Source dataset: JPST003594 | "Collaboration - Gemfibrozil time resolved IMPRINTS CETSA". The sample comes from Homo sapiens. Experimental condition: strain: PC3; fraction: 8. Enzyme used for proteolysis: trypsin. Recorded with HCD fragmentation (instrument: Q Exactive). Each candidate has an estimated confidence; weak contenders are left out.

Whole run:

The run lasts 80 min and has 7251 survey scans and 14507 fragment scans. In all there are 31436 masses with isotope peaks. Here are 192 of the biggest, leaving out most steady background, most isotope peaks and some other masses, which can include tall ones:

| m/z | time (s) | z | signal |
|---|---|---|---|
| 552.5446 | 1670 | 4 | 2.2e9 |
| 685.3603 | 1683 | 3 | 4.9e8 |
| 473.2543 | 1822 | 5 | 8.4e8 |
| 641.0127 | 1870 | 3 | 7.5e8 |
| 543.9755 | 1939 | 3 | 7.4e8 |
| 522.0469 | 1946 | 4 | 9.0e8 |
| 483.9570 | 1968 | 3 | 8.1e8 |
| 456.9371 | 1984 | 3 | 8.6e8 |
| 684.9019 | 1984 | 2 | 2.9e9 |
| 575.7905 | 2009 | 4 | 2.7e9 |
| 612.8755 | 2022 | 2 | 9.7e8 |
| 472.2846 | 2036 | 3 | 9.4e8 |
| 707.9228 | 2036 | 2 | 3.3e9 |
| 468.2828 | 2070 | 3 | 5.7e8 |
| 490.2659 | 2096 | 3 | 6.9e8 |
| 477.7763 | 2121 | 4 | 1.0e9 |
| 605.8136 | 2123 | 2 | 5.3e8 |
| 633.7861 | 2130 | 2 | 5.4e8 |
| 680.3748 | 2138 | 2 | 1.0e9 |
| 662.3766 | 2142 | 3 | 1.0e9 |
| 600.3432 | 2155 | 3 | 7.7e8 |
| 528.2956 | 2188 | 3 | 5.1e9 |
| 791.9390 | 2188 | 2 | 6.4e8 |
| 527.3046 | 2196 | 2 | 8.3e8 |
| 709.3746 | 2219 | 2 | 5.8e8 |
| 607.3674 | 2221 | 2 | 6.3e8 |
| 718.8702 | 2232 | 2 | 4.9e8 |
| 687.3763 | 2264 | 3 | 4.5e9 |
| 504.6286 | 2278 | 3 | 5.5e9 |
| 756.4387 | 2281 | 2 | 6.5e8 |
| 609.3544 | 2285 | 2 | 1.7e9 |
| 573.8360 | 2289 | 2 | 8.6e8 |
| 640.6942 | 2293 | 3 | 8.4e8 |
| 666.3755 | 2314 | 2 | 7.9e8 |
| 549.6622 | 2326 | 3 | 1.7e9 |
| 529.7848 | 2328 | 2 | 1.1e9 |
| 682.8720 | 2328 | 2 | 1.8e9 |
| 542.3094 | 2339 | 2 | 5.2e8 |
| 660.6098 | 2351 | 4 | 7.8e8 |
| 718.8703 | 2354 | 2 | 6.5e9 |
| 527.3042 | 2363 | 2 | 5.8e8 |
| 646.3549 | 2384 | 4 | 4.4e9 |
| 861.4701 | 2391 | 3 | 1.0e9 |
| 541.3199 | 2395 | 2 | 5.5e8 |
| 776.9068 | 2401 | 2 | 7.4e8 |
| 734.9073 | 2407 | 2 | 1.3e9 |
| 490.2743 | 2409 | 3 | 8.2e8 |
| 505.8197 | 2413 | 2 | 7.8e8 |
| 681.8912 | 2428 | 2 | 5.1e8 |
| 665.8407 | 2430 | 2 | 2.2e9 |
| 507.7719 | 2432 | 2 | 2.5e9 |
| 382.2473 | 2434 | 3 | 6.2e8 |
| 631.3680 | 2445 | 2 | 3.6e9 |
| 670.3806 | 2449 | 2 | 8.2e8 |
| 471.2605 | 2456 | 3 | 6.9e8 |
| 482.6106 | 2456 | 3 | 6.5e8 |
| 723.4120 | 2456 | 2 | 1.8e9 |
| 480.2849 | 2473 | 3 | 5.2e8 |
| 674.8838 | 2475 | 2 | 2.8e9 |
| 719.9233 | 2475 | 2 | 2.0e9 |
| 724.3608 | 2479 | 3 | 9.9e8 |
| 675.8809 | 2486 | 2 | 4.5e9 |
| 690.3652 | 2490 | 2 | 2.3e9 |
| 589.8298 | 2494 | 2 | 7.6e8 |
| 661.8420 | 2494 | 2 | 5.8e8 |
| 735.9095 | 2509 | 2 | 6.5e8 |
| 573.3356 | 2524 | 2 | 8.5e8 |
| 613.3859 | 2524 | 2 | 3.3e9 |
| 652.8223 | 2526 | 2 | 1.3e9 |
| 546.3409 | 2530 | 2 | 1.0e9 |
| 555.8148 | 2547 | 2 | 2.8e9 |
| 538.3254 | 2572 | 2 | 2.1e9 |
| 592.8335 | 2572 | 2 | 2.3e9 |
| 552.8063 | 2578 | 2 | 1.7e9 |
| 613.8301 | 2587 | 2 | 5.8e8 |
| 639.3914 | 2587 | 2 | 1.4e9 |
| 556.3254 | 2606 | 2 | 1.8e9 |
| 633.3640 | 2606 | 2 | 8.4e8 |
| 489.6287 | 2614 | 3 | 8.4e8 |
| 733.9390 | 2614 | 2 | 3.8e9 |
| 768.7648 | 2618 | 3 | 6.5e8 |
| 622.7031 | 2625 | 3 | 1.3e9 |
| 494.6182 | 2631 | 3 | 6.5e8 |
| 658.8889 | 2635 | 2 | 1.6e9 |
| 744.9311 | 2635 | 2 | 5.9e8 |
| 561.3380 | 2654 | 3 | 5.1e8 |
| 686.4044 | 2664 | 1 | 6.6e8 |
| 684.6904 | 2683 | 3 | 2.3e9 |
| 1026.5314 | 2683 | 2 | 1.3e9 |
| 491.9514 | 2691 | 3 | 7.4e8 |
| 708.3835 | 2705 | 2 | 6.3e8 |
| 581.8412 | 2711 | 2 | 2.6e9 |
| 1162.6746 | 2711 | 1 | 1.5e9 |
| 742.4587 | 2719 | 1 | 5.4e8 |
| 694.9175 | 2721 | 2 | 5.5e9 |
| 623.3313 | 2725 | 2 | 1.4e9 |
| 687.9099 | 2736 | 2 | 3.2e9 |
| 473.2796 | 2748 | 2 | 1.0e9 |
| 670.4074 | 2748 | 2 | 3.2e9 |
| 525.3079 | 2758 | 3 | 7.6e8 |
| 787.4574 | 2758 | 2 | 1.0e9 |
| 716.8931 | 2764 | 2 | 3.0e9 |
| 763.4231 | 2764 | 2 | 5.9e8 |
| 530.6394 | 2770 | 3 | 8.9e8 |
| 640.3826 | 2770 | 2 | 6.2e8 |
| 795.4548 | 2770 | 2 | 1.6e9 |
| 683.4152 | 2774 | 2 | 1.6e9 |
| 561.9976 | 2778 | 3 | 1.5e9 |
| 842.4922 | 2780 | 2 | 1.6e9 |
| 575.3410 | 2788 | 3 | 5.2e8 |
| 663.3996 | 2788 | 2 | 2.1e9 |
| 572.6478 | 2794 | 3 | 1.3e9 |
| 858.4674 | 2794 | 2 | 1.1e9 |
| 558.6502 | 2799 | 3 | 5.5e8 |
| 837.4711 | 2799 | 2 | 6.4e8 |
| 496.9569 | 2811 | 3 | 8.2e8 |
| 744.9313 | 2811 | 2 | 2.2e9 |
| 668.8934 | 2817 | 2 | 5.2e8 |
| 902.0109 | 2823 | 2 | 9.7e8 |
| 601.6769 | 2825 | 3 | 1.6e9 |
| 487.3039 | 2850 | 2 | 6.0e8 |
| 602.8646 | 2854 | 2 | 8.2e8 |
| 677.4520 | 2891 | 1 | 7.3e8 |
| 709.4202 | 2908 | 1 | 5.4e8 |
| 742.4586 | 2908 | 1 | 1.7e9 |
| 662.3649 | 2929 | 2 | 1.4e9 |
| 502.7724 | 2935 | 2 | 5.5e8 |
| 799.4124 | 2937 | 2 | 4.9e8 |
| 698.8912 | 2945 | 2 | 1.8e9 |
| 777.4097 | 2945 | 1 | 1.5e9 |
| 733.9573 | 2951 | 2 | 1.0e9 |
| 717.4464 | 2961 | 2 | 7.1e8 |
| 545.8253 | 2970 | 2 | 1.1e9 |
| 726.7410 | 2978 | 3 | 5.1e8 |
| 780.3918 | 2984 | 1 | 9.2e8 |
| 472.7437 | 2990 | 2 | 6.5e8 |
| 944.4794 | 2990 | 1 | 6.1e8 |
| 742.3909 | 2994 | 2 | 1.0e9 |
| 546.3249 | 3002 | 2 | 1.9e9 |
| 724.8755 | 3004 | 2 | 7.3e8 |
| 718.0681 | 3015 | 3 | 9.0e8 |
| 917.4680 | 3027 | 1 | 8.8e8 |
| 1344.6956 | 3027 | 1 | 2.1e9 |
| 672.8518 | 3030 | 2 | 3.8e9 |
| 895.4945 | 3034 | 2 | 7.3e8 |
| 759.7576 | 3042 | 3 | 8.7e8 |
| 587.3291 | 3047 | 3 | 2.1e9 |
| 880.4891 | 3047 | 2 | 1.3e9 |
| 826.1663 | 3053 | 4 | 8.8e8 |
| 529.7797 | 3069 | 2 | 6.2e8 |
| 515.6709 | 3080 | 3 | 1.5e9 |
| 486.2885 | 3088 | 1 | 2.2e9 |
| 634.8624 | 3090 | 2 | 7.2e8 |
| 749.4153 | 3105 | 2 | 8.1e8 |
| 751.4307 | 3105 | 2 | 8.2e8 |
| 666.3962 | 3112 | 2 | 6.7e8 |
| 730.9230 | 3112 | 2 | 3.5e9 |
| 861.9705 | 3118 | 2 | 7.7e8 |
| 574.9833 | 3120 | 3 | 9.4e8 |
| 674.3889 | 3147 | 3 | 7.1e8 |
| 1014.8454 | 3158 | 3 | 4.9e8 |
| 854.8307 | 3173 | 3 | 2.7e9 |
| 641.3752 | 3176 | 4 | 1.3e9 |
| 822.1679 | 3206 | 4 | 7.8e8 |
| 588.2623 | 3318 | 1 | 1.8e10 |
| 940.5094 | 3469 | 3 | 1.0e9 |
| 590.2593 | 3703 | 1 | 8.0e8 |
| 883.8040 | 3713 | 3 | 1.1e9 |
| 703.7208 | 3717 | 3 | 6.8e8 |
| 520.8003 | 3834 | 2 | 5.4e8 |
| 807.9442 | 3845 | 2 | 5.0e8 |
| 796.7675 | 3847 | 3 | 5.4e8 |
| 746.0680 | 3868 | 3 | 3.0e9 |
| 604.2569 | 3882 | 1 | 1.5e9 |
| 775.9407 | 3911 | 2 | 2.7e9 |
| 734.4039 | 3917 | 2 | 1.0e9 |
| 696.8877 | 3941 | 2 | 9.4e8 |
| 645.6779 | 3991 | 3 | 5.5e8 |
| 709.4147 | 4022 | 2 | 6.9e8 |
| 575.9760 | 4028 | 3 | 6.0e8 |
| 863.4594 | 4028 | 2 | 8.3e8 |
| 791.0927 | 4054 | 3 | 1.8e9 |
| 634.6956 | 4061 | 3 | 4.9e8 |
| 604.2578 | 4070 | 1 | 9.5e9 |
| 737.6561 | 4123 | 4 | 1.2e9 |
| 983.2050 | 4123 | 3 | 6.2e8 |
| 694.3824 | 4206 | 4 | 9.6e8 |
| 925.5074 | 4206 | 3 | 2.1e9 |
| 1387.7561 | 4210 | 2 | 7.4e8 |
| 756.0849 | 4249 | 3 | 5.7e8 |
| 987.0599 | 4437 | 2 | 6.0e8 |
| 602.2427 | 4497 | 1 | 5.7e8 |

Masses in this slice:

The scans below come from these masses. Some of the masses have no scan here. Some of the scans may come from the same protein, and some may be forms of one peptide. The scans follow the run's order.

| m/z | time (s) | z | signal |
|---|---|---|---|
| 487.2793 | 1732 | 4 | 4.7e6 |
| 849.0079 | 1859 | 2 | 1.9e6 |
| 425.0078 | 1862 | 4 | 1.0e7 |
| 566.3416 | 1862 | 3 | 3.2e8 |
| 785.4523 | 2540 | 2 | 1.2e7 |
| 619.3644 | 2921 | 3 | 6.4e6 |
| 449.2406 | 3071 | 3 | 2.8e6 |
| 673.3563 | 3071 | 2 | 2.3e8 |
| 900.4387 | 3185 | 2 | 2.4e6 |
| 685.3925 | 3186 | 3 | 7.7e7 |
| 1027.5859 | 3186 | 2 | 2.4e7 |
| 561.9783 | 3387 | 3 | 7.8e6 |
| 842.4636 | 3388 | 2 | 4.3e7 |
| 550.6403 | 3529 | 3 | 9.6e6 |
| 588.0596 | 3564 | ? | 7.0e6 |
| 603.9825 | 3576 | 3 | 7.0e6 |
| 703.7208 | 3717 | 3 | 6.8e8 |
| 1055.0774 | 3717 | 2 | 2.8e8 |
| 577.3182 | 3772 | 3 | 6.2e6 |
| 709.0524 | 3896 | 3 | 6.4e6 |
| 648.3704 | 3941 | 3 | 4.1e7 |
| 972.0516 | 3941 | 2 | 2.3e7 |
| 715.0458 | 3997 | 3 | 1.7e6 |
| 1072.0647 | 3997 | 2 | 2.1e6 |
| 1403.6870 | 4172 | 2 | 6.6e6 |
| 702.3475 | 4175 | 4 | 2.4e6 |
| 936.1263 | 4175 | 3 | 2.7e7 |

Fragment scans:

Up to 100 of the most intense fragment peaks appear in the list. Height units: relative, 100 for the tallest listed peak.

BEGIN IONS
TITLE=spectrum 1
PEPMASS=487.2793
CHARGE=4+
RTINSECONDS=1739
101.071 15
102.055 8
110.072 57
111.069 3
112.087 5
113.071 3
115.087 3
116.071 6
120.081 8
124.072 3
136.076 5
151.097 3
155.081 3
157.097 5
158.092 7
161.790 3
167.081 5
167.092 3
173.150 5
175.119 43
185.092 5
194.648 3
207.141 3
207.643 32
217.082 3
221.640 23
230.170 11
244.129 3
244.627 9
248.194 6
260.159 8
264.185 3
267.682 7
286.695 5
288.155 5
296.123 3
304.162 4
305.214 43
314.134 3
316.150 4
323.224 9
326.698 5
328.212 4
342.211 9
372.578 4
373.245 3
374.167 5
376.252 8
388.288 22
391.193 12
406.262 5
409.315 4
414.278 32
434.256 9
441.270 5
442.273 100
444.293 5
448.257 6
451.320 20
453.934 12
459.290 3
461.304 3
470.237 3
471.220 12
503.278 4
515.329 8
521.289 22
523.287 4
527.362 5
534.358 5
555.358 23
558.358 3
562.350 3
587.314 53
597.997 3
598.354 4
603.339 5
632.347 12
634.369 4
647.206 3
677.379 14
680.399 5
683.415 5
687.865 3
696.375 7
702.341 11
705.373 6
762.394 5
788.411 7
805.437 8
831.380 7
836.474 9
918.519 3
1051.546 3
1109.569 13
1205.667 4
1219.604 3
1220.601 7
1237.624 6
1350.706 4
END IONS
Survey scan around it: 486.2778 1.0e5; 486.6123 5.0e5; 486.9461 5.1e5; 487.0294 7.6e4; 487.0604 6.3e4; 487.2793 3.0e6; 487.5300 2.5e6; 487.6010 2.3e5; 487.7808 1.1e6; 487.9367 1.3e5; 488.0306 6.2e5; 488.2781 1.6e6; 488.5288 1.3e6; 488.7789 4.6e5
Assignments:
ion	m/z
y1	175.119
y2	304.162
y3	391.193
y4^2	244.627
y5	587.314
y6	702.341
y7	831.380
y8^2	632.347
y9^2	696.375
b1	442.273
b1^2	221.640
b2	555.358
b3	683.415
b3^2	342.211
b4^2	558.358
b4^3	372.578
b6^2	680.399
b6^3	453.934
y1-17	158.092
y3-17	374.167
y4-18	470.237
y4-17	471.220
y9-17^2	687.865
a1	414.278
a2	527.362
int PS-28	157.097
int PS-18	167.081
int PS	185.092
int SE	217.082
int PSE-18	296.123
int PSE	314.134
int K(tmtpro)E-28	534.358
int K(tmtpro)E	562.350
int K(tmtpro)ED	677.379
int QK(tmtpro)ED	805.437
imm Q	101.071
imm E	102.055
imm H	110.072
imm R-17	112.087
cleaved tag	305.214
Putative IDs:
1. (tmtpro)-HIQK(tmtpro)EDVPSER (prob. 99%)
Protein: Alpha-S1-casein (CSN1S1, P02662, Bos taurus), a common contaminant

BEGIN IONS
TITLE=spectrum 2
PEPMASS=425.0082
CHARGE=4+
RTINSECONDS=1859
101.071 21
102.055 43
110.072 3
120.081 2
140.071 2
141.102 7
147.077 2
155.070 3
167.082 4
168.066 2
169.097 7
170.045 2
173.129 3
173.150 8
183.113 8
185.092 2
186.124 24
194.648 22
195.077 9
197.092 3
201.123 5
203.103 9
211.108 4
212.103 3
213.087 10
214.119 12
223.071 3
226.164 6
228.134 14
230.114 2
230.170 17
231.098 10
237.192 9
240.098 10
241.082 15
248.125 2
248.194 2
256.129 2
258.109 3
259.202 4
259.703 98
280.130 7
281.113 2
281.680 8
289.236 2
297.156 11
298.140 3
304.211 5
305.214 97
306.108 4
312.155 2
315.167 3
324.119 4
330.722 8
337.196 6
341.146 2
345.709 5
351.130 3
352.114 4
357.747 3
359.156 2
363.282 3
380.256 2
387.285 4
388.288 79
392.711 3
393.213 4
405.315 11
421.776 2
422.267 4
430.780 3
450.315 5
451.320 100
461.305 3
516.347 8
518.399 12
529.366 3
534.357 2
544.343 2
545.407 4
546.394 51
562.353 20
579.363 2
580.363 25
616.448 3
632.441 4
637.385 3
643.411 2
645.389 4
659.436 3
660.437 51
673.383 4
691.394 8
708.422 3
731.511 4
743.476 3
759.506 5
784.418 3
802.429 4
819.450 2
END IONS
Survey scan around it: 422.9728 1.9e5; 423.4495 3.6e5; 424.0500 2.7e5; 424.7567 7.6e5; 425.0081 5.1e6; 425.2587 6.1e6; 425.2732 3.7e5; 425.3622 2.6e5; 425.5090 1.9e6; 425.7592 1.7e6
Assignments:
ion	m/z
y1	451.320
y1^2	226.164
y2	580.363
y3	708.422
b2	546.394
b3	660.437
b3^2	330.722
b4	759.506
b4^2	380.256
b5^2	430.780
y2-18	562.353
y2-18^2	281.680
y3-17	691.394
y3-18^2	345.709
y4-18	819.450
b2-17	529.366
b3-17	643.411
b5-18^2	421.776
b5-17^2	422.267
a1	405.315
a2	518.399
a3	632.441
a4	731.511
int NVT-18	297.156
int NVT	315.167
int TEQ-18	341.146
int TEQ	359.156
imm Q	101.071
imm E	102.055
cleaved tag	305.214
Putative IDs:
1. K(tmtpro)LNVTEQEK(tmtpro) (prob. 90%)
Protein: Alpha-enolase (ENO1, P06733)

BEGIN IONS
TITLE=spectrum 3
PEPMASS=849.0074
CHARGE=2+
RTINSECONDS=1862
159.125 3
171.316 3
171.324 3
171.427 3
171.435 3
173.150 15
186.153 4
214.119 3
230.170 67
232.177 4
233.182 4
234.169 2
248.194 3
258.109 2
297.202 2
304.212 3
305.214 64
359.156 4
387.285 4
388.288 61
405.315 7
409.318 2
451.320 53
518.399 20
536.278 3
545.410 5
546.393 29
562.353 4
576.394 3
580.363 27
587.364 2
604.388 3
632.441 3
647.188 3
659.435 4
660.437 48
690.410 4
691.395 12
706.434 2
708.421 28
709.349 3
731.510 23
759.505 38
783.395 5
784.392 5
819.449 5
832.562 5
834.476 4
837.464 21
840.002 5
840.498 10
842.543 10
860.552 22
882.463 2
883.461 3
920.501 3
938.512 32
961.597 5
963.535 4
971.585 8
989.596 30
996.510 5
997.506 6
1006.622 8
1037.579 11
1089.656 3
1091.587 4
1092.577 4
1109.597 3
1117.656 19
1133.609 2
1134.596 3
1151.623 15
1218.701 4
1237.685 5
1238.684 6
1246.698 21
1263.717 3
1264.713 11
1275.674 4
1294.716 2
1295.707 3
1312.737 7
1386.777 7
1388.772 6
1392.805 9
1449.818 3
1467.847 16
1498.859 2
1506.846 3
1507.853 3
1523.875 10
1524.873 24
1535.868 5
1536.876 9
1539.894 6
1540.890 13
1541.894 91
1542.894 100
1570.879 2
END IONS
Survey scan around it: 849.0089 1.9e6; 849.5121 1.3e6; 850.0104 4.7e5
Same neutral mass as scan 2, at another charge and at about the same time. Shared peaks include that scan's b2, b3, b4, y1, y2 and y3.
Assignments:
ion	m/z
y1	451.320
y2	580.363
y3	708.421
y4	837.464
y5	938.512
y6	1037.579
y7	1151.623
y8	1264.713
b2	546.393
b3	660.437
b4	759.505
b5	860.552
b6	989.596
b7	1117.656
b8	1246.698
y2-18	562.353
y3-18	690.410
y3-17	691.395
y4-18	819.449
y5-18	920.501
y7-18	1133.609
y7-17	1134.596
b5-18	842.543
b6-18	971.585
a1	405.315
a2	518.399
a3	632.441
a4	731.510
a5	832.562
a6	961.597
a7	1089.656
a8	1218.701
parent-18^2	840.002
parent-17^2	840.498
int NV	214.119
int EQ	258.109
int TEQ	359.156
cleaved tag	305.214
Putative IDs:
1. K(tmtpro)LNVTEQEK(tmtpro) (prob. 95%)
Protein: Alpha-enolase (ENO1, P06733)

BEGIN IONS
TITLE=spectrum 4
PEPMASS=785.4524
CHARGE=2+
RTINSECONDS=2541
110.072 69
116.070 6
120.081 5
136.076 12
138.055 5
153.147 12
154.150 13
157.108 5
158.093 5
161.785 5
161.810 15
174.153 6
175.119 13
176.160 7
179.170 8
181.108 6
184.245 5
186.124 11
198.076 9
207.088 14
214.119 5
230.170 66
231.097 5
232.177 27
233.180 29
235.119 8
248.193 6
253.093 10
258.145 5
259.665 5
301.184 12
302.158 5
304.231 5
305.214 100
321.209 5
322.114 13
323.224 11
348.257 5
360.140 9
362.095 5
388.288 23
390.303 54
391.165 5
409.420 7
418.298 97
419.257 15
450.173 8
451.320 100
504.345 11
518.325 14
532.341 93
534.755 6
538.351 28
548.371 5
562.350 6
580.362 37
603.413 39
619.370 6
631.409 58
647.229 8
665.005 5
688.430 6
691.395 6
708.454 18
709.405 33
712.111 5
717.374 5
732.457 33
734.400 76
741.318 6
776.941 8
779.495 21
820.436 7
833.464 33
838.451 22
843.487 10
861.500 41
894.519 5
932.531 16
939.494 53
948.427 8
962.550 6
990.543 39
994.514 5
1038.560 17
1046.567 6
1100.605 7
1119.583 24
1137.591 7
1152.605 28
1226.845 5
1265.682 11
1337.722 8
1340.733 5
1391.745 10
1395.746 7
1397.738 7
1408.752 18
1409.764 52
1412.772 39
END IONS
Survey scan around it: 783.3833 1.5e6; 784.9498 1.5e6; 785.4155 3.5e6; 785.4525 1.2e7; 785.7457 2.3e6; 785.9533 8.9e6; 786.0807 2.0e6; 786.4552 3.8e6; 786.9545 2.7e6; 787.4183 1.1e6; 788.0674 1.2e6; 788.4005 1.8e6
Against scan 3, this peptide measures about 127.11 Da lighter. Recurring here: that scan's y1 and y2. Moved by the same mass: scan 3's b7 to 990.543 (b6 here), b8 to 1119.583 (b7 here).
Assignments:
ion	m/z
y1	451.320
y2	580.362
y3	709.405
y4	838.451
y5	939.494
y6	1038.560
y7	1152.605
b1	418.298
b2	532.341
b3	631.409
b4	732.457
b5	861.500
b6	990.543
b7	1119.583
y2-18	562.350
y3-18	691.395
y4-18	820.436
b5-18	843.487
a1	390.303
a2	504.345
a3	603.413
a6	962.550
parent-17^2	776.941
int NV-28	186.124
int NV	214.119
int TE	231.097
int TEQ(deam)	360.140
cleaved tag	305.214
Putative IDs:
1. (tmtpro)-LNVTEQ(deam)EK(tmtpro) (prob. 99%)
Protein: Alpha-enolase (ENO1, P06733)

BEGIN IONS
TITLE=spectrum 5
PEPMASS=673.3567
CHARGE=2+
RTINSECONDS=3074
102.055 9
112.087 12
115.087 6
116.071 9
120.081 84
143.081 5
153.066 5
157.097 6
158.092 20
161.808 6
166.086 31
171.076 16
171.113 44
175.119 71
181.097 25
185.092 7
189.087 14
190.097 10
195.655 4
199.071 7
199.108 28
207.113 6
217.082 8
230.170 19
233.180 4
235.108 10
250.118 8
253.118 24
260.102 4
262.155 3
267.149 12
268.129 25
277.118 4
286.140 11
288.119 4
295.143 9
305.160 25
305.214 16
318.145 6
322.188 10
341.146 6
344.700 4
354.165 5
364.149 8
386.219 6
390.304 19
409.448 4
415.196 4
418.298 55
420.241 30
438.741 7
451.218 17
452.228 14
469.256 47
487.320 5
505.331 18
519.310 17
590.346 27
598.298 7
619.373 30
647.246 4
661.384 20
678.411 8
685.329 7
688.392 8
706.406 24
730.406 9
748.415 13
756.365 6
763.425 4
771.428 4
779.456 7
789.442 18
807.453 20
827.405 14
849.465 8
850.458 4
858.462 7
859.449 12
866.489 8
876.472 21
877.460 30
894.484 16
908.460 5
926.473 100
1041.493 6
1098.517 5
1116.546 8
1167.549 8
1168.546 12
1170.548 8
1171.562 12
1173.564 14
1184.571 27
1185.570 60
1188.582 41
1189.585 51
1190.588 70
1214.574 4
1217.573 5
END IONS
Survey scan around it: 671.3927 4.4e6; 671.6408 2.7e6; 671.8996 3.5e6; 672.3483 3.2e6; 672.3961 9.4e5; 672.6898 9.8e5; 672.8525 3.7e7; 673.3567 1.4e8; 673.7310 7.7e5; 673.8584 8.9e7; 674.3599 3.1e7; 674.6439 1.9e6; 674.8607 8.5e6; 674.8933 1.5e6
Assignments:
ion	m/z
y1	175.119
y2	322.188
y3	469.256
y4	598.298
y5	685.329
y6	756.365
y7	827.405
y8	926.473
b1	420.241
b2	519.310
b3	590.346
b4	661.384
b5	748.415
b6	877.460
y1-17	158.092
y2-17	305.160
y3-17	452.228
y8-18	908.460
b5-18	730.406
b6-18	859.449
a6	849.465
int ASE	288.119
int SEF	364.149
imm E	102.055
imm R-17	112.087
imm F	120.081
cleaved tag	305.214
Putative IDs:
1. (tmtpro)-DVAASEFFR (prob. 99%)
Protein: Alpha-enolase (ENO1, P06733)

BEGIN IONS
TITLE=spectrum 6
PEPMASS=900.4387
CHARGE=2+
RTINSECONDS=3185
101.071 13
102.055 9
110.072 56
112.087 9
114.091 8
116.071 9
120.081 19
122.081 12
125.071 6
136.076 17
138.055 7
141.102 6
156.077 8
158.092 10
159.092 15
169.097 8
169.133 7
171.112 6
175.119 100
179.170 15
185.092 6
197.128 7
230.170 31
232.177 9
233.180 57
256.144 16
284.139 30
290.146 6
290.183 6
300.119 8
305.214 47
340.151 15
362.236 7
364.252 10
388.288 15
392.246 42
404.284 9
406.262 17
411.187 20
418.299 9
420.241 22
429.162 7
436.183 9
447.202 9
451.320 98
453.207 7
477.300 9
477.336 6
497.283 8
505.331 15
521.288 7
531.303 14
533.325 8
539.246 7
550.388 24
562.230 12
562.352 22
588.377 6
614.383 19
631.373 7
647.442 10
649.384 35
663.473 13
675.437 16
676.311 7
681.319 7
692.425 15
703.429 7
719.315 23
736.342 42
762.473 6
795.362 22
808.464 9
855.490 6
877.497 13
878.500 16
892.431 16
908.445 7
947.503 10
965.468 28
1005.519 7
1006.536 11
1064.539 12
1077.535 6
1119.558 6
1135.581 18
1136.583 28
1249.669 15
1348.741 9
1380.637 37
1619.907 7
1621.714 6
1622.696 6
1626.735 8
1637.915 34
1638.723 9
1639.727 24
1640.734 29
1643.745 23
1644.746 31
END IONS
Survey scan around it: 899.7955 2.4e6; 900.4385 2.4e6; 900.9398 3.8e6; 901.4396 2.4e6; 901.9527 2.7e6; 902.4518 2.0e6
Assignments:
ion	m/z
y1	175.119
y2	290.146
y3	453.207
y5	736.342
y7	892.431
y8	1005.519
y9	1119.558
y11	1380.637
b1	420.241
b2	521.288
b3	681.319
b4	795.362
b5	908.445
b6	965.468
b7	1064.539
y1-17	158.092
y3-17	436.183
y5-17	719.315
a1	392.246
int PWY	447.202
int PWYD	562.230
imm R-17	112.087
imm Y	136.076
imm W	159.092
cleaved tag	305.214
Putative IDs:
1. (tmtpro)-DTC(cam)NIGVPWYDR (prob. 99%)
Protein: Glycogen [starch] synthase, muscle (GYS1, P13807)

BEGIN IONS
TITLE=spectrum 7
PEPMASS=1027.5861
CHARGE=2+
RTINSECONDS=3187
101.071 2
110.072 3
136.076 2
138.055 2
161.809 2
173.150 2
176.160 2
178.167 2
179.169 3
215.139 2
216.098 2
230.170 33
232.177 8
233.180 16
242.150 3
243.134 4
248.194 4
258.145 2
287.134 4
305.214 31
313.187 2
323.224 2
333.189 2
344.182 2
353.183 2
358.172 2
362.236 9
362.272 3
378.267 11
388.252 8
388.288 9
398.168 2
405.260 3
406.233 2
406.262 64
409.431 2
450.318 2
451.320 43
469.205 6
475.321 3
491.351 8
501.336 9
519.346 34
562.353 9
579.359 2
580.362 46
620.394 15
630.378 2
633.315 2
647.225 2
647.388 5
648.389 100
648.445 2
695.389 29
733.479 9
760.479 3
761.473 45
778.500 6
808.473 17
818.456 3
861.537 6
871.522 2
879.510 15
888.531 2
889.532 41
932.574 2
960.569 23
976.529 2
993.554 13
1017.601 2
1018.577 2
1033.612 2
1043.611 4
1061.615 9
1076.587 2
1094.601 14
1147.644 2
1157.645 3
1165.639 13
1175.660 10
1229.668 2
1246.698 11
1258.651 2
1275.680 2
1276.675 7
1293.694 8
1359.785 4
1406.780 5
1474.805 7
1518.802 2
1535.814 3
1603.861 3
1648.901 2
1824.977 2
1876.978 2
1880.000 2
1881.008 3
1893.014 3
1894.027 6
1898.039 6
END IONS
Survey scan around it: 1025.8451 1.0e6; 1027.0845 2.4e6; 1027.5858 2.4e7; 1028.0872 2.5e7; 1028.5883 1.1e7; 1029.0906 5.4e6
Assignments:
ion	m/z
y1	451.320
y2	580.362
y3	695.389
y4	808.473
y5	879.510
y6	993.554
y7	1094.601
y8	1165.639
y9	1293.694
y10	1406.780
y11	1535.814
y12	1648.901
b1	406.262
b2	519.346
b3	648.389
b4	761.473
b5	889.532
b6	960.569
b7	1061.615
b8	1175.660
b9	1246.698
b10	1359.785
b11	1474.805
b12	1603.861
y2-18	562.353
y6-17	976.529
y7-18	1076.587
y9-18	1275.680
y9-17	1276.675
y11-17	1518.802
b2-18	501.336
b3-18	630.378
b5-18	871.522
b7-18	1043.611
b8-18	1157.645
b9-17	1229.668
a1	378.267
a2	491.351
a3	620.394
a4	733.479
a5	861.537
a6	932.574
parent-18^2	1018.577
int IE-28	215.139
int TN	216.098
int IQ	242.150
int IE	243.134
int ATN	287.134
int IQA	313.187
int ATNA	358.172
imm Q	101.071
cleaved tag	305.214
Putative IDs:
1. (tmtpro)-TIEIQATNALDEK(tmtpro) (prob. 99%)
Protein: Leucine zipper transcription factor-like protein 1 (LZTFL1, Q9NQ48)

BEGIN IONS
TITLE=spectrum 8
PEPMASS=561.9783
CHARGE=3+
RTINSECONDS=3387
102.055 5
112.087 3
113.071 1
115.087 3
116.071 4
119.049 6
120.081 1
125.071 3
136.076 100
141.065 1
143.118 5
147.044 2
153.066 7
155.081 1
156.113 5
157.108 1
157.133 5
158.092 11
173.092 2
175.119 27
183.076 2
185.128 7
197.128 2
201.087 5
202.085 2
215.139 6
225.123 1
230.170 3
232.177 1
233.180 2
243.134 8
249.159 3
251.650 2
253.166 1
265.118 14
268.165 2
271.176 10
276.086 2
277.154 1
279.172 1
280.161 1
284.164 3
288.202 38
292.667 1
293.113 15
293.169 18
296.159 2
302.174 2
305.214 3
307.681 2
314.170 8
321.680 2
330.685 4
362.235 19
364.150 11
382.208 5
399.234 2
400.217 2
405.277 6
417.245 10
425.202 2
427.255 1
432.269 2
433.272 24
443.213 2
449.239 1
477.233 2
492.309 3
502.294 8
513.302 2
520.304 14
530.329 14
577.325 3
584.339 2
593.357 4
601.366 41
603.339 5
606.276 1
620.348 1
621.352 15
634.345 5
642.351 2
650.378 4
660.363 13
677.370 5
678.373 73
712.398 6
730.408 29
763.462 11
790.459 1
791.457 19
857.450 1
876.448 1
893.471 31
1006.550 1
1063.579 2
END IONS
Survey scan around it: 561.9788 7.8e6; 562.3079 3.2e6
Assignments:
ion	m/z
y1	175.119
y2	288.202
y3	417.245
y4	530.329
y5	601.366
y6	730.408
y7	893.471
y8	1006.550
y9	1063.579
b1	362.235
b2	433.272
b3	520.304
b4	621.352
b5	678.373
b6	791.457
y1-18	157.108
y1-17	158.092
y2-17	271.176
y3-18	399.234
y3-17	400.217
y4-17	513.302
y5-17	584.339
y6-18	712.398
y7-17	876.448
b3-18	502.294
b4-18	603.339
b5-18	660.363
a2	405.277
a3	492.309
a4	593.357
a5	650.378
a6	763.462
int AL-28	157.133
int EA-28	173.092
int EA-18	183.076
int AL	185.128
int EA	201.087
int LE-28	215.139
int LE-18	225.123
int LE	243.134
int IY-28	249.159
int YE-28	265.118
int IY	277.154
int YE	293.113
int EAL-18	296.159
int EAL	314.170
int YEA	364.150
int ALEL	427.255
int EALE	443.213
int IYEA	477.233
imm E	102.055
imm R-17	112.087
imm Y	136.076
cleaved tag	305.214
Putative IDs:
1. (tmtpro)-GASTGIYEALELR (prob. 99%)
Protein: Alpha-enolase (ENO1, P06733) (or a close relative)

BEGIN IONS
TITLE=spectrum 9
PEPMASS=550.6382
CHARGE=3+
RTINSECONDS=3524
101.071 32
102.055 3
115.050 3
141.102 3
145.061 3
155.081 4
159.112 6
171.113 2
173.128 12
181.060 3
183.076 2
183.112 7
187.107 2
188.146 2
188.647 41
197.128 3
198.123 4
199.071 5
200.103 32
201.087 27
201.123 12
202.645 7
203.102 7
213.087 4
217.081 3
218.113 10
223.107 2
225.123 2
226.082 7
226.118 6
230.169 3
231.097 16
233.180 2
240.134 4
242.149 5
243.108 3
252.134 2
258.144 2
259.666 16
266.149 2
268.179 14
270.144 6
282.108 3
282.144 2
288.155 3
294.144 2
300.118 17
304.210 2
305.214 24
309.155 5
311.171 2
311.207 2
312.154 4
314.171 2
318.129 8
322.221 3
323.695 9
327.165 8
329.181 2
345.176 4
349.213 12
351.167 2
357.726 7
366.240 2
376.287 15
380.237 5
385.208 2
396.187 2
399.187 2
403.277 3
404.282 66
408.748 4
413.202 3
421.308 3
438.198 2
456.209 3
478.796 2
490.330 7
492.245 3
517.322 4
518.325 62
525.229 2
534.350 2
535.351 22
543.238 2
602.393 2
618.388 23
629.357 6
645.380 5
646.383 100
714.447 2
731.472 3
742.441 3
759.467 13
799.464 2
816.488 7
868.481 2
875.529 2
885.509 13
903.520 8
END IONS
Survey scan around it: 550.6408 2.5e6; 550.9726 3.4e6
Assignments:
ion	m/z
y2	218.113
b1	404.282
b2	518.325
b3	646.383
b4	759.467
b5	816.488
b6	903.520
y2-18	200.103
y2-17	201.087
y3-17	314.171
b3-17	629.357
b4-17	742.441
b5-17	799.464
b6-18	885.509
a1	376.287
a2	490.330
a3	618.388
a4	731.472
a6	875.529
int GS	145.061
int SV-28	159.112
int IG	171.113
int VT-28	173.128
int VT-18	183.112
int SV	187.107
int ES-18	199.071
int VT	201.123
int TE-28	203.102
int TE-18	213.087
int ES	217.081
int TE	231.097
int IGS-18	240.134
int QI	242.149
int NQ	243.108
int IGS	258.144
int SVT-18	270.144
int SVT	288.155
int TES-18	300.118
int SLQ-18	311.171
int TES	318.129
int SLQ	329.181
int GSVT	345.176
imm Q	101.071
imm E	102.055
cleaved tag	305.214
Putative IDs:
1. (tmtpro)-VNQIGSVTESLQA (prob. 50%)
2. (tmtpro)-VNQIGSVTESIQA (prob. 50%)
Protein: Alpha-enolase (ENO1, P06733) (or a close relative)

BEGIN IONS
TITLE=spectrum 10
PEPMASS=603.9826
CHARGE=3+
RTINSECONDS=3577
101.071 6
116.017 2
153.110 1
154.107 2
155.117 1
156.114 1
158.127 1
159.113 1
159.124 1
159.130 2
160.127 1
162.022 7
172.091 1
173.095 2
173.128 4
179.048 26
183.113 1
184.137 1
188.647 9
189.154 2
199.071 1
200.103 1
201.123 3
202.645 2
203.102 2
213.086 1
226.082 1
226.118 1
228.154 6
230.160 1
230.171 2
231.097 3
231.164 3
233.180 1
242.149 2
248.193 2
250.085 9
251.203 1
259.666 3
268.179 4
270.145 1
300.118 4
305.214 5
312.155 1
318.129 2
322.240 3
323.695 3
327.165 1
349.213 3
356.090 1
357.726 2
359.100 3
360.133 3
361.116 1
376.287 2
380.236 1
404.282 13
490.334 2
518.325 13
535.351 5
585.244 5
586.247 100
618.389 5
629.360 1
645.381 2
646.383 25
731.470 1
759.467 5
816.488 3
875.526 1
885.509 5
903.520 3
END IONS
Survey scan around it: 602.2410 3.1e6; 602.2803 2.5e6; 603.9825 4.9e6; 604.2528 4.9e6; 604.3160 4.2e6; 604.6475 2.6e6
Assignments:
ion	m/z
y1	179.048
y2	250.085
b1	404.282
b2	518.325
b3	646.383
b4	759.467
b5	816.488
b6	903.520
y3-18	360.133
y3-17	361.116
b3-17	629.360
b6-18	885.509
a1	376.287
a2	490.334
a3	618.389
a4	731.470
a6	875.526
int TES-18	300.118
int TES	318.129
imm Q	101.071
cleaved tag	305.214
Putative IDs:
1. (tmtpro)-VNQIGSVTESLQAC(cam) (prob. 50%)
2. (tmtpro)-VNQIGSVTESIQAC(cam) (prob. 50%)
Protein: Alpha-enolase (ENO1, P06733) (or a close relative)

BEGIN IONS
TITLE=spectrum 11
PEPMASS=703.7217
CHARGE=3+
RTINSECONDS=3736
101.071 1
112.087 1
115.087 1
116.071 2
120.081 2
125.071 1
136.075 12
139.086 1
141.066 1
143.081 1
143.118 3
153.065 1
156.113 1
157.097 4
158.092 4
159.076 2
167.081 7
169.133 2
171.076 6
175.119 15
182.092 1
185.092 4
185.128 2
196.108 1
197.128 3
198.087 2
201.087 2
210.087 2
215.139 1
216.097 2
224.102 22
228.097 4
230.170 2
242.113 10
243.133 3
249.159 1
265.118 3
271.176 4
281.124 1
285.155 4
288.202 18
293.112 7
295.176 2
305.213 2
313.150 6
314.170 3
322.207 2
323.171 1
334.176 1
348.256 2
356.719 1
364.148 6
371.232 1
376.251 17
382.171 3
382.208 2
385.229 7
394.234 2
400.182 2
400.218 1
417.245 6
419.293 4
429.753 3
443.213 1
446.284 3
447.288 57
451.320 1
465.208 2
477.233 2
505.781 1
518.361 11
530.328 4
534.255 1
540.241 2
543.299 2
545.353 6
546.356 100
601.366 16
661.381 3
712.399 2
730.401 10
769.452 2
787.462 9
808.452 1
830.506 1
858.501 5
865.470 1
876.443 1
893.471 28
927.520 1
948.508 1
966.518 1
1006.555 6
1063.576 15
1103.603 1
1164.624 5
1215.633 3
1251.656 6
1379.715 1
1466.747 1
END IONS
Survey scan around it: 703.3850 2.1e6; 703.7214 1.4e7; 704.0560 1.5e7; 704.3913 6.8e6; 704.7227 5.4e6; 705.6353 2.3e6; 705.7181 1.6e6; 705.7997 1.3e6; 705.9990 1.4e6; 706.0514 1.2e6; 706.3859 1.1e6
Compared with scan 8, the neutral mass is about 425.23 Da heavier. The peaks in common include scan 8's y2, y3, y4, y5, y6, y7, y8 and y9. Moved by the same mass: that scan's b1 to 787.462 (b6 here), b2 to 858.501 (b7 here), b5 to 1103.603 (b10 here).
Assignments:
ion	m/z
y1	175.119
y2	288.202
y3	417.245
y4	530.328
y5	601.366
y6	730.401
y7	893.471
y8	1006.555
y9	1063.576
y10	1164.624
y11	1251.656
y13	1379.715
y14	1466.747
b1	376.251
b2	447.288
b3	546.356
b6	787.462
b7	858.501
b10	1103.603
y1-17	158.092
y2-17	271.176
y3-17	400.218
y6-18	712.399
y7-17	876.443
b6-18	769.452
b8-18	927.520
a1	348.256
a2	419.293
a3	518.361
a7	830.506
int AS-18	141.066
int PS-28	157.097
int AS	159.076
int PS-18	167.081
int VP-28	169.133
int PS	185.092
int AL	185.128
int VP	197.128
int SGA-18	198.087
int EA	201.087
int LE-28	215.139
int SGA	216.097
int PSG-18	224.102
int PSG	242.113
int LE	243.133
int YE-28	265.118
int YE	293.112
int PSGA	313.150
int EAL	314.170
int GIY	334.176
int YEA	364.148
int PSGAS	400.182
int EALE	443.213
int IYEA	477.233
imm R-17	112.087
imm Y	136.075
cleaved tag	305.213
Putative IDs:
1. (tmtpro)-AAVPSGASTGIYEALELR (prob. 99%)
Protein: Alpha-enolase (ENO1, P06733) (or a close relative)

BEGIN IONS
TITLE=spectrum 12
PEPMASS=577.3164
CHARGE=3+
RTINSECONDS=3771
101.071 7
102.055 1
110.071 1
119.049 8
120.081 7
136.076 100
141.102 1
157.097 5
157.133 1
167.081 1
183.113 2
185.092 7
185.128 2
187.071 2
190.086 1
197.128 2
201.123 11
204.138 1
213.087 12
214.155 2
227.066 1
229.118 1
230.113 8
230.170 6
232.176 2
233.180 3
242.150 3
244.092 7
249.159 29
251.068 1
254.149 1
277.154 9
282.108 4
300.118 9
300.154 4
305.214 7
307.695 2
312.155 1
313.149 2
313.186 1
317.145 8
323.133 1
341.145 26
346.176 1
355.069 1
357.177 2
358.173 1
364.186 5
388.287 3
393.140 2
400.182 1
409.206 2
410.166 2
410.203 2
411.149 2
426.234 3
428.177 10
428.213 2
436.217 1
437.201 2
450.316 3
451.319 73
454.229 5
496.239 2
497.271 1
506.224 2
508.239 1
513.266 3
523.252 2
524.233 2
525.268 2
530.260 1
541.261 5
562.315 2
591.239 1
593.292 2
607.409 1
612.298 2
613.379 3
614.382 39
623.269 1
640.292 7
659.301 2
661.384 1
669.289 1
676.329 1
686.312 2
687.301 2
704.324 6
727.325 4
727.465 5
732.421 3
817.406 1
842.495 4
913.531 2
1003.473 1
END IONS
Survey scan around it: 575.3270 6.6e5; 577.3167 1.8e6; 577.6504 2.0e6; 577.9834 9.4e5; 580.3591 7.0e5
Assignments:
ion	m/z
y1	451.319
y2	614.382
y2^2	307.695
y3	727.465
y4	842.495
y5	913.531
b2	277.154
b3	364.186
b6	704.324
b7	817.406
b9	1003.473
b3-18	346.176
b6-18	686.312
b6-17	687.301
a2	249.159
a6	676.329
int SP-28	157.097
int LA-28	157.133
int SP-18	167.081
int IS-18	183.113
int SP	185.092
int LA	185.128
int AD	187.071
int IS	201.123
int PD	213.087
int QL-28	214.155
int DL	229.118
int QL	242.150
int DQ	244.092
int SPD-18	282.108
int SPD	300.118
int LAD	300.154
int QLA	313.186
int PDQ	341.145
int DQL	357.177
int SPDQ	428.177
int DQLA	428.213
int PDQL	454.229
int PDQLA	525.268
int PDQLAD	640.292
imm Q	101.071
imm Y	136.076
cleaved tag	305.214
Putative IDs:
1. YISPDQLADLYK(tmtpro) (prob. 99%)
Protein: Alpha-enolase (ENO1, P06733)

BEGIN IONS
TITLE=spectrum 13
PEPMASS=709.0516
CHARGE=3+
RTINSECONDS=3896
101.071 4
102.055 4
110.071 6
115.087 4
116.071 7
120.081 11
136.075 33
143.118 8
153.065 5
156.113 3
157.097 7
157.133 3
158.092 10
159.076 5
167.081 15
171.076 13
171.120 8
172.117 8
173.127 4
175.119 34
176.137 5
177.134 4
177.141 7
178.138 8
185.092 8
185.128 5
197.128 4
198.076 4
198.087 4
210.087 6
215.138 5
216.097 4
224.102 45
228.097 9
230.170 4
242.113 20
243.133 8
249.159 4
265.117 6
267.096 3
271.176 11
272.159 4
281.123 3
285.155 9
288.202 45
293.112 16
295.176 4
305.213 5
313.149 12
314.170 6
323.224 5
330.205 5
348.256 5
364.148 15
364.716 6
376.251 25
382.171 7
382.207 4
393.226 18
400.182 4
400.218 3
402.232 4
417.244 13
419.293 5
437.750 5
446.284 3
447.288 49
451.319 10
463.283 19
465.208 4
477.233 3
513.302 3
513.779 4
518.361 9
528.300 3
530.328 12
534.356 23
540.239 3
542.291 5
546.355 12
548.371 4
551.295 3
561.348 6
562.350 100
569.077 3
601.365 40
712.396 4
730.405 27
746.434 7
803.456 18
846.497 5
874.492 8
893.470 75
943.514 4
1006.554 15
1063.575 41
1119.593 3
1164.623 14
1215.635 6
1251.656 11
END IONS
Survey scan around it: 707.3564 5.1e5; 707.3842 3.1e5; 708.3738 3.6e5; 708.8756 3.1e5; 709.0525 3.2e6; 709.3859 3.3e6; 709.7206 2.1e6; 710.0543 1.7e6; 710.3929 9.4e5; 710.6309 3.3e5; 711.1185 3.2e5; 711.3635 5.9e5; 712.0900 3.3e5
Relative to scan 11, this peptide measures about 15.99 Da heavier. Shared peaks include that scan's y4, y5, y6, y7, y8, y9, y10 and y11. Moved by the same mass: scan 11's b6 to 803.456, b7 to 874.492, b10 to 1119.593.
Assignments:
ion	m/z
y1	175.119
y2	288.202
y3	417.244
y4	530.328
y5	601.365
y6	730.405
y7	893.470
y8	1006.554
y9	1063.575
y10	1164.623
y11	1251.656
b1	376.251
b2	447.288
b3	546.355
b5	746.434
b6	803.456
b7	874.492
b10	1119.593
y1-17	158.092
y2-17	271.176
y3-17	400.218
y4-17	513.302
y6-18	712.396
b8-18	943.514
a1	348.256
a2	419.293
a3	518.361
a7	846.497
int AL-28	157.133
int AS	159.076
int AL	185.128
int SGA-18	198.087
int LE-28	215.138
int SGA	216.097
int LE	243.133
int YE-28	265.117
int TGI	272.159
int YE	293.112
int EAL	314.170
int YEA	364.148
int IYEA	477.233
imm E	102.055
imm Y	136.075
cleaved tag	305.213
Putative IDs:
1. (tmtpro)-AAVP(ox)SGASTGIYEALELR (prob. 55%)
2. other (prob. 45%)
Protein: Alpha-enolase (ENO1, P06733) (or a close relative), if the peptide is right

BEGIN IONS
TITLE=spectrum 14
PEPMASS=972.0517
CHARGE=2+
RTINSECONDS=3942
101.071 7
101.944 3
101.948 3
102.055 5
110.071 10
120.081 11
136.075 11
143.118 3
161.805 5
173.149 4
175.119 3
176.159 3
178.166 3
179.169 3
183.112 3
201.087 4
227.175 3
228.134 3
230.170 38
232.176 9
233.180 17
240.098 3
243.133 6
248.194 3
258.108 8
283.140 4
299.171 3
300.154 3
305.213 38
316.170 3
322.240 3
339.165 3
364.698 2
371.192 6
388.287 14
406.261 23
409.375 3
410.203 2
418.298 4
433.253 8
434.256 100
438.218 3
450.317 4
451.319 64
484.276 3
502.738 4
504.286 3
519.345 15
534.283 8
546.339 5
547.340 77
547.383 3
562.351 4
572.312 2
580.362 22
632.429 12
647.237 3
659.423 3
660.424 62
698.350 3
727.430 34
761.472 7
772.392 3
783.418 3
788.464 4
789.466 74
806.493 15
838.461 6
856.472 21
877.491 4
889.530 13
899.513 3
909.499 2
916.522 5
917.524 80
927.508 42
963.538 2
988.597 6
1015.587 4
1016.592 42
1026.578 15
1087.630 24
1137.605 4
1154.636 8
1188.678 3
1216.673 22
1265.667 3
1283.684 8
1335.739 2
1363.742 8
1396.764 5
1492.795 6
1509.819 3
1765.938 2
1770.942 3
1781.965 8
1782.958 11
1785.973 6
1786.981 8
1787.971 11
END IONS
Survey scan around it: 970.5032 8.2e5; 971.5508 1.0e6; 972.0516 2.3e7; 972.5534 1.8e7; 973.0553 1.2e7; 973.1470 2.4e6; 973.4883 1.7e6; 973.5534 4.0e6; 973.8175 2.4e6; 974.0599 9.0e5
Assignments:
ion	m/z
y1	451.319
y2	580.362
y3	727.430
y4	856.472
y5	927.508
y6	1026.578
y7	1154.636
y8	1283.684
y9	1396.764
b1	434.256
b2	547.340
b3	660.424
b4	789.466
b5	917.524
b6	1016.592
b7	1087.630
b8	1216.673
b9	1363.742
b10	1492.795
y2-18	562.351
y4-18	838.461
y5-18	909.499
y7-17	1137.605
y8-18	1265.667
b5-18	899.513
a1	406.261
a2	519.345
a3	632.429
a4	761.472
a5	889.530
a6	988.597
a8	1188.678
a9	1335.739
parent-17^2	963.538
int AE	201.087
int LL	227.175
int QV	228.134
int EQ-18	240.098
int LE	243.133
int EQ	258.108
int QVA	299.171
int VAE	300.154
int LEQ	371.192
int LLEQ	484.276
imm Q	101.071
imm E	102.055
imm F	120.081
cleaved tag	305.213
Putative IDs:
1. (tmtpro)-ELLEQVAEFEK(tmtpro) (prob. 99%)
Protein: Leucine zipper transcription factor-like protein 1 (LZTFL1, Q9NQ48)

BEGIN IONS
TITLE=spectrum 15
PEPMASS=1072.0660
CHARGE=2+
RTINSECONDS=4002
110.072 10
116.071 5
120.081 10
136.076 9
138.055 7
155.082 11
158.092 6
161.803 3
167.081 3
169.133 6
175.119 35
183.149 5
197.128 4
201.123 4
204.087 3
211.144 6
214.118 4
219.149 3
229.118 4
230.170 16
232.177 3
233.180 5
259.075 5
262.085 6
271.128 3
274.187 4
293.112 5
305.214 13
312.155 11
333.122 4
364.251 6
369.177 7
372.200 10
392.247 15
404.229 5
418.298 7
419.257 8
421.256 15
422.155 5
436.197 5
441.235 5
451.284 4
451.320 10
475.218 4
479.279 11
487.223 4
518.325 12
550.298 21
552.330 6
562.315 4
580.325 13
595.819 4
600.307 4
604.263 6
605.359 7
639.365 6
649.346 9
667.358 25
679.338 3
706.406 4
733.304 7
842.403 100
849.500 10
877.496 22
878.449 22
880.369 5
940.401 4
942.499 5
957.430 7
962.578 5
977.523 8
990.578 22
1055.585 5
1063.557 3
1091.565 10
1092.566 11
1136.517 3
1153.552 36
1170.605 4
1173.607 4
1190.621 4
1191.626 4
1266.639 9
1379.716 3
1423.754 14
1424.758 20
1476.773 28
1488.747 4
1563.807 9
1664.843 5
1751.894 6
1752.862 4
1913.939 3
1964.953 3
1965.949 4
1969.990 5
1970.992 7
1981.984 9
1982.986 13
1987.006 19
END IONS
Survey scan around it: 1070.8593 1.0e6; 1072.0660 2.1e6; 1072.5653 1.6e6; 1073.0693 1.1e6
Assignments:
ion	m/z
y1	175.119
y2	274.187
y3	421.256
y4	550.298
y5	679.338
y6	842.403
y7	957.430
y9	1153.552
y10	1266.639
y11	1379.716
y12	1476.773
y13	1563.807
y14	1664.843
y15	1751.894
b1	392.247
b2	479.279
b3	580.325
b4	667.358
b6	877.496
b7	990.578
y1-17	158.092
y3-17	404.229
y7-17	940.401
y9-17	1136.517
b3-18	562.315
b4-18	649.346
a1	364.251
a2	451.284
a3	552.330
a4	639.365
a6	849.500
a7	962.578
parent-17^2	1063.557
int PV-28	169.133
int PL-28	183.149
int PV	197.128
int PL	211.144
int YE	293.112
int PVD	312.155
int YEE	422.155
int PVDY	475.218
int PVDYE	604.263
int PVDYEE	733.304
imm F	120.081
imm Y	136.076
cleaved tag	305.214
Putative IDs:
1. (tmtpro)-SSTSPLLPVDYEEFVR (prob. 99%)
Protein: Glycogen [starch] synthase, muscle (GYS1, P13807)

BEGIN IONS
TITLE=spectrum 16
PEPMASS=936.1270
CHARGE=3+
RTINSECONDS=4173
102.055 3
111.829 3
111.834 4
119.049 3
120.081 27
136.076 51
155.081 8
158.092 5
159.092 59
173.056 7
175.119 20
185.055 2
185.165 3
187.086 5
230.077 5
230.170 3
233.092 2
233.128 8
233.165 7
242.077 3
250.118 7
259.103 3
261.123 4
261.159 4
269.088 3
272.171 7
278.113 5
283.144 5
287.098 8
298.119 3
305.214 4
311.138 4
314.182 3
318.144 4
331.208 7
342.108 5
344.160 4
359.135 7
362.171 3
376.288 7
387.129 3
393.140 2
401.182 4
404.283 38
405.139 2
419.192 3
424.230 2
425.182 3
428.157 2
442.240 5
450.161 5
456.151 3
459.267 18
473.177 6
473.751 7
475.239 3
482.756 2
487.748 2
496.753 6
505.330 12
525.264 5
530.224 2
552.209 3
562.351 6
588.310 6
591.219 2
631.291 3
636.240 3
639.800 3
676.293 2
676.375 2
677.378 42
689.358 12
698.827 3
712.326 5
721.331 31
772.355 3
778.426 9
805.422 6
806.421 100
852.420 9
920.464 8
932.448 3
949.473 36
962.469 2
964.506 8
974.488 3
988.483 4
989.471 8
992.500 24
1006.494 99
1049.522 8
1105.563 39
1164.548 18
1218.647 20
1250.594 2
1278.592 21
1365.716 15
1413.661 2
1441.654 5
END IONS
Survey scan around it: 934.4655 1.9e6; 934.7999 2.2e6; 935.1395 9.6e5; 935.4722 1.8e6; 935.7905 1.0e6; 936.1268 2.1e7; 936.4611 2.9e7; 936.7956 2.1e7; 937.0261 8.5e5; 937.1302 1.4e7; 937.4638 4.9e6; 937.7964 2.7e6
Assignments:
ion	m/z
y1	175.119
y3	331.208
y4	459.267
y5	588.310
y6	689.358
y7	852.420
y8	949.473
y8^2	475.239
y9	1006.494
y10	1105.563
y11	1218.647
y12	1365.716
b1	404.283
b2	505.330
b3	562.351
b4	677.378
b5	806.421
b6	992.500
b7	1049.522
b8	1164.548
b9	1278.592
b10	1441.654
y1-17	158.092
y3-17	314.182
y4-17	442.240
y8-17	932.448
y9-18	988.483
y9-17	989.471
b6-18	974.488
a1	376.288
a5	778.426
a6	964.506
a9	1250.594
a10	1413.661
int GP	155.081
int GD	173.056
int DN	230.077
int PY-28	233.128
int FL-28	233.165
int NY-28	250.118
int PY	261.123
int FL	261.159
int NY	278.113
int YF-28	283.144
int GDN	287.098
int YF	311.138
int GPY	318.144
int PYT-18	344.160
int WGD	359.135
int PYT	362.171
int DNY	393.140
int GPYT	419.192
int NYF	425.182
int GDNY	450.161
int WGDN	473.177
int PYTEQG	676.293
imm E	102.055
imm F	120.081
imm Y	136.076
imm W	159.092
cleaved tag	305.214
Putative IDs:
1. (tmtpro)-VTGDEWGDNYFLVGPYTEQGVR (prob. 99%)
Protein: Glycogen [starch] synthase, muscle (GYS1, P13807)

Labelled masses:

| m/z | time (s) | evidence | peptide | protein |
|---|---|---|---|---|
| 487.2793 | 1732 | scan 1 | (tmtpro)-HIQK(tmtpro)EDVPSER | CSN1S1 of Bos taurus, a contaminant |
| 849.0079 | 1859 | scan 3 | K(tmtpro)LNVTEQEK(tmtpro) | ENO1 |
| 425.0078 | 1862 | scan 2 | K(tmtpro)LNVTEQEK(tmtpro) | ENO1 |
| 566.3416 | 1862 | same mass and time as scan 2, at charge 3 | K(tmtpro)LNVTEQEK(tmtpro) | ENO1 |
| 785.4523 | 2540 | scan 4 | (tmtpro)-LNVTEQ(deam)EK(tmtpro) | ENO1 |
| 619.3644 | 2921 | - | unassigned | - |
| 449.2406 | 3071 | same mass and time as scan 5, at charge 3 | (tmtpro)-DVAASEFFR | ENO1 |
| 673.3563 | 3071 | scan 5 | (tmtpro)-DVAASEFFR | ENO1 |
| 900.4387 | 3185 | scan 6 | (tmtpro)-DTC(cam)NIGVPWYDR | GYS1 |
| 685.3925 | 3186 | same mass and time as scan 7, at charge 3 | (tmtpro)-TIEIQATNALDEK(tmtpro) | LZTFL1 |
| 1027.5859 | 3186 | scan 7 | (tmtpro)-TIEIQATNALDEK(tmtpro) | LZTFL1 |
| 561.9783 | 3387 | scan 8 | (tmtpro)-GASTGIYEALELR | ENO1 (or a close relative) |
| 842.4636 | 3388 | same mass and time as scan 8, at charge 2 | (tmtpro)-GASTGIYEALELR | ENO1 (or a close relative) |
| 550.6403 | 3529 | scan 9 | (tmtpro)-VNQIGSVTESLQA (I or L uncertain) | ENO1 (or a close relative) |
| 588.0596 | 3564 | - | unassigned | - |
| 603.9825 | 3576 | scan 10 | (tmtpro)-VNQIGSVTESLQAC(cam) (I or L uncertain) | ENO1 (or a close relative) |
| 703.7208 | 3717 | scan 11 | (tmtpro)-AAVPSGASTGIYEALELR | ENO1 (or a close relative) |
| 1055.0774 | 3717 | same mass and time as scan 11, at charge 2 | (tmtpro)-AAVPSGASTGIYEALELR | ENO1 (or a close relative) |
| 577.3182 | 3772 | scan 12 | YISPDQLADLYK(tmtpro) | ENO1 |
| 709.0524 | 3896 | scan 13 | (tmtpro)-AAVP(ox)SGASTGIYEALELR (uncertain) | ENO1 (or a close relative), if the peptide is right |
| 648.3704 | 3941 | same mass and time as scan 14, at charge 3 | (tmtpro)-ELLEQVAEFEK(tmtpro) | LZTFL1 |
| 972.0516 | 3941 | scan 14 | (tmtpro)-ELLEQVAEFEK(tmtpro) | LZTFL1 |
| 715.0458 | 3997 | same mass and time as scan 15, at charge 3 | (tmtpro)-SSTSPLLPVDYEEFVR | GYS1 |
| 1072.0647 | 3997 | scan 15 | (tmtpro)-SSTSPLLPVDYEEFVR | GYS1 |
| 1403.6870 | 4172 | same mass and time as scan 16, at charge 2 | (tmtpro)-VTGDEWGDNYFLVGPYTEQGVR | GYS1 |
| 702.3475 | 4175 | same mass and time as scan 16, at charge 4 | (tmtpro)-VTGDEWGDNYFLVGPYTEQGVR | GYS1 |
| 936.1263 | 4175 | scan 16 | (tmtpro)-VTGDEWGDNYFLVGPYTEQGVR | GYS1 |

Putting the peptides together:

- Scans 2, 3, 4, 5, 8, 9, 10, 11 and 12: 8 peptides of Alpha-enolase (ENO1, P06733). These scans cover residues 33-50, 81-89, 245-253, 270-281 and 344-357 of its 434 residues. 4 of the peptides could also come from a close relative. Scan 13 may belong here too.
- Scans 6, 15 and 16: 3 peptides of Glycogen [starch] synthase, muscle (GYS1, P13807). These scans cover residues 53-74, 135-146 and 483-498 of its 737 residues.
- Scans 7 and 14: 2 peptides of Leucine zipper transcription factor-like protein 1 (LZTFL1, Q9NQ48). These scans cover residues 109-119 and 170-182 of its 299 residues.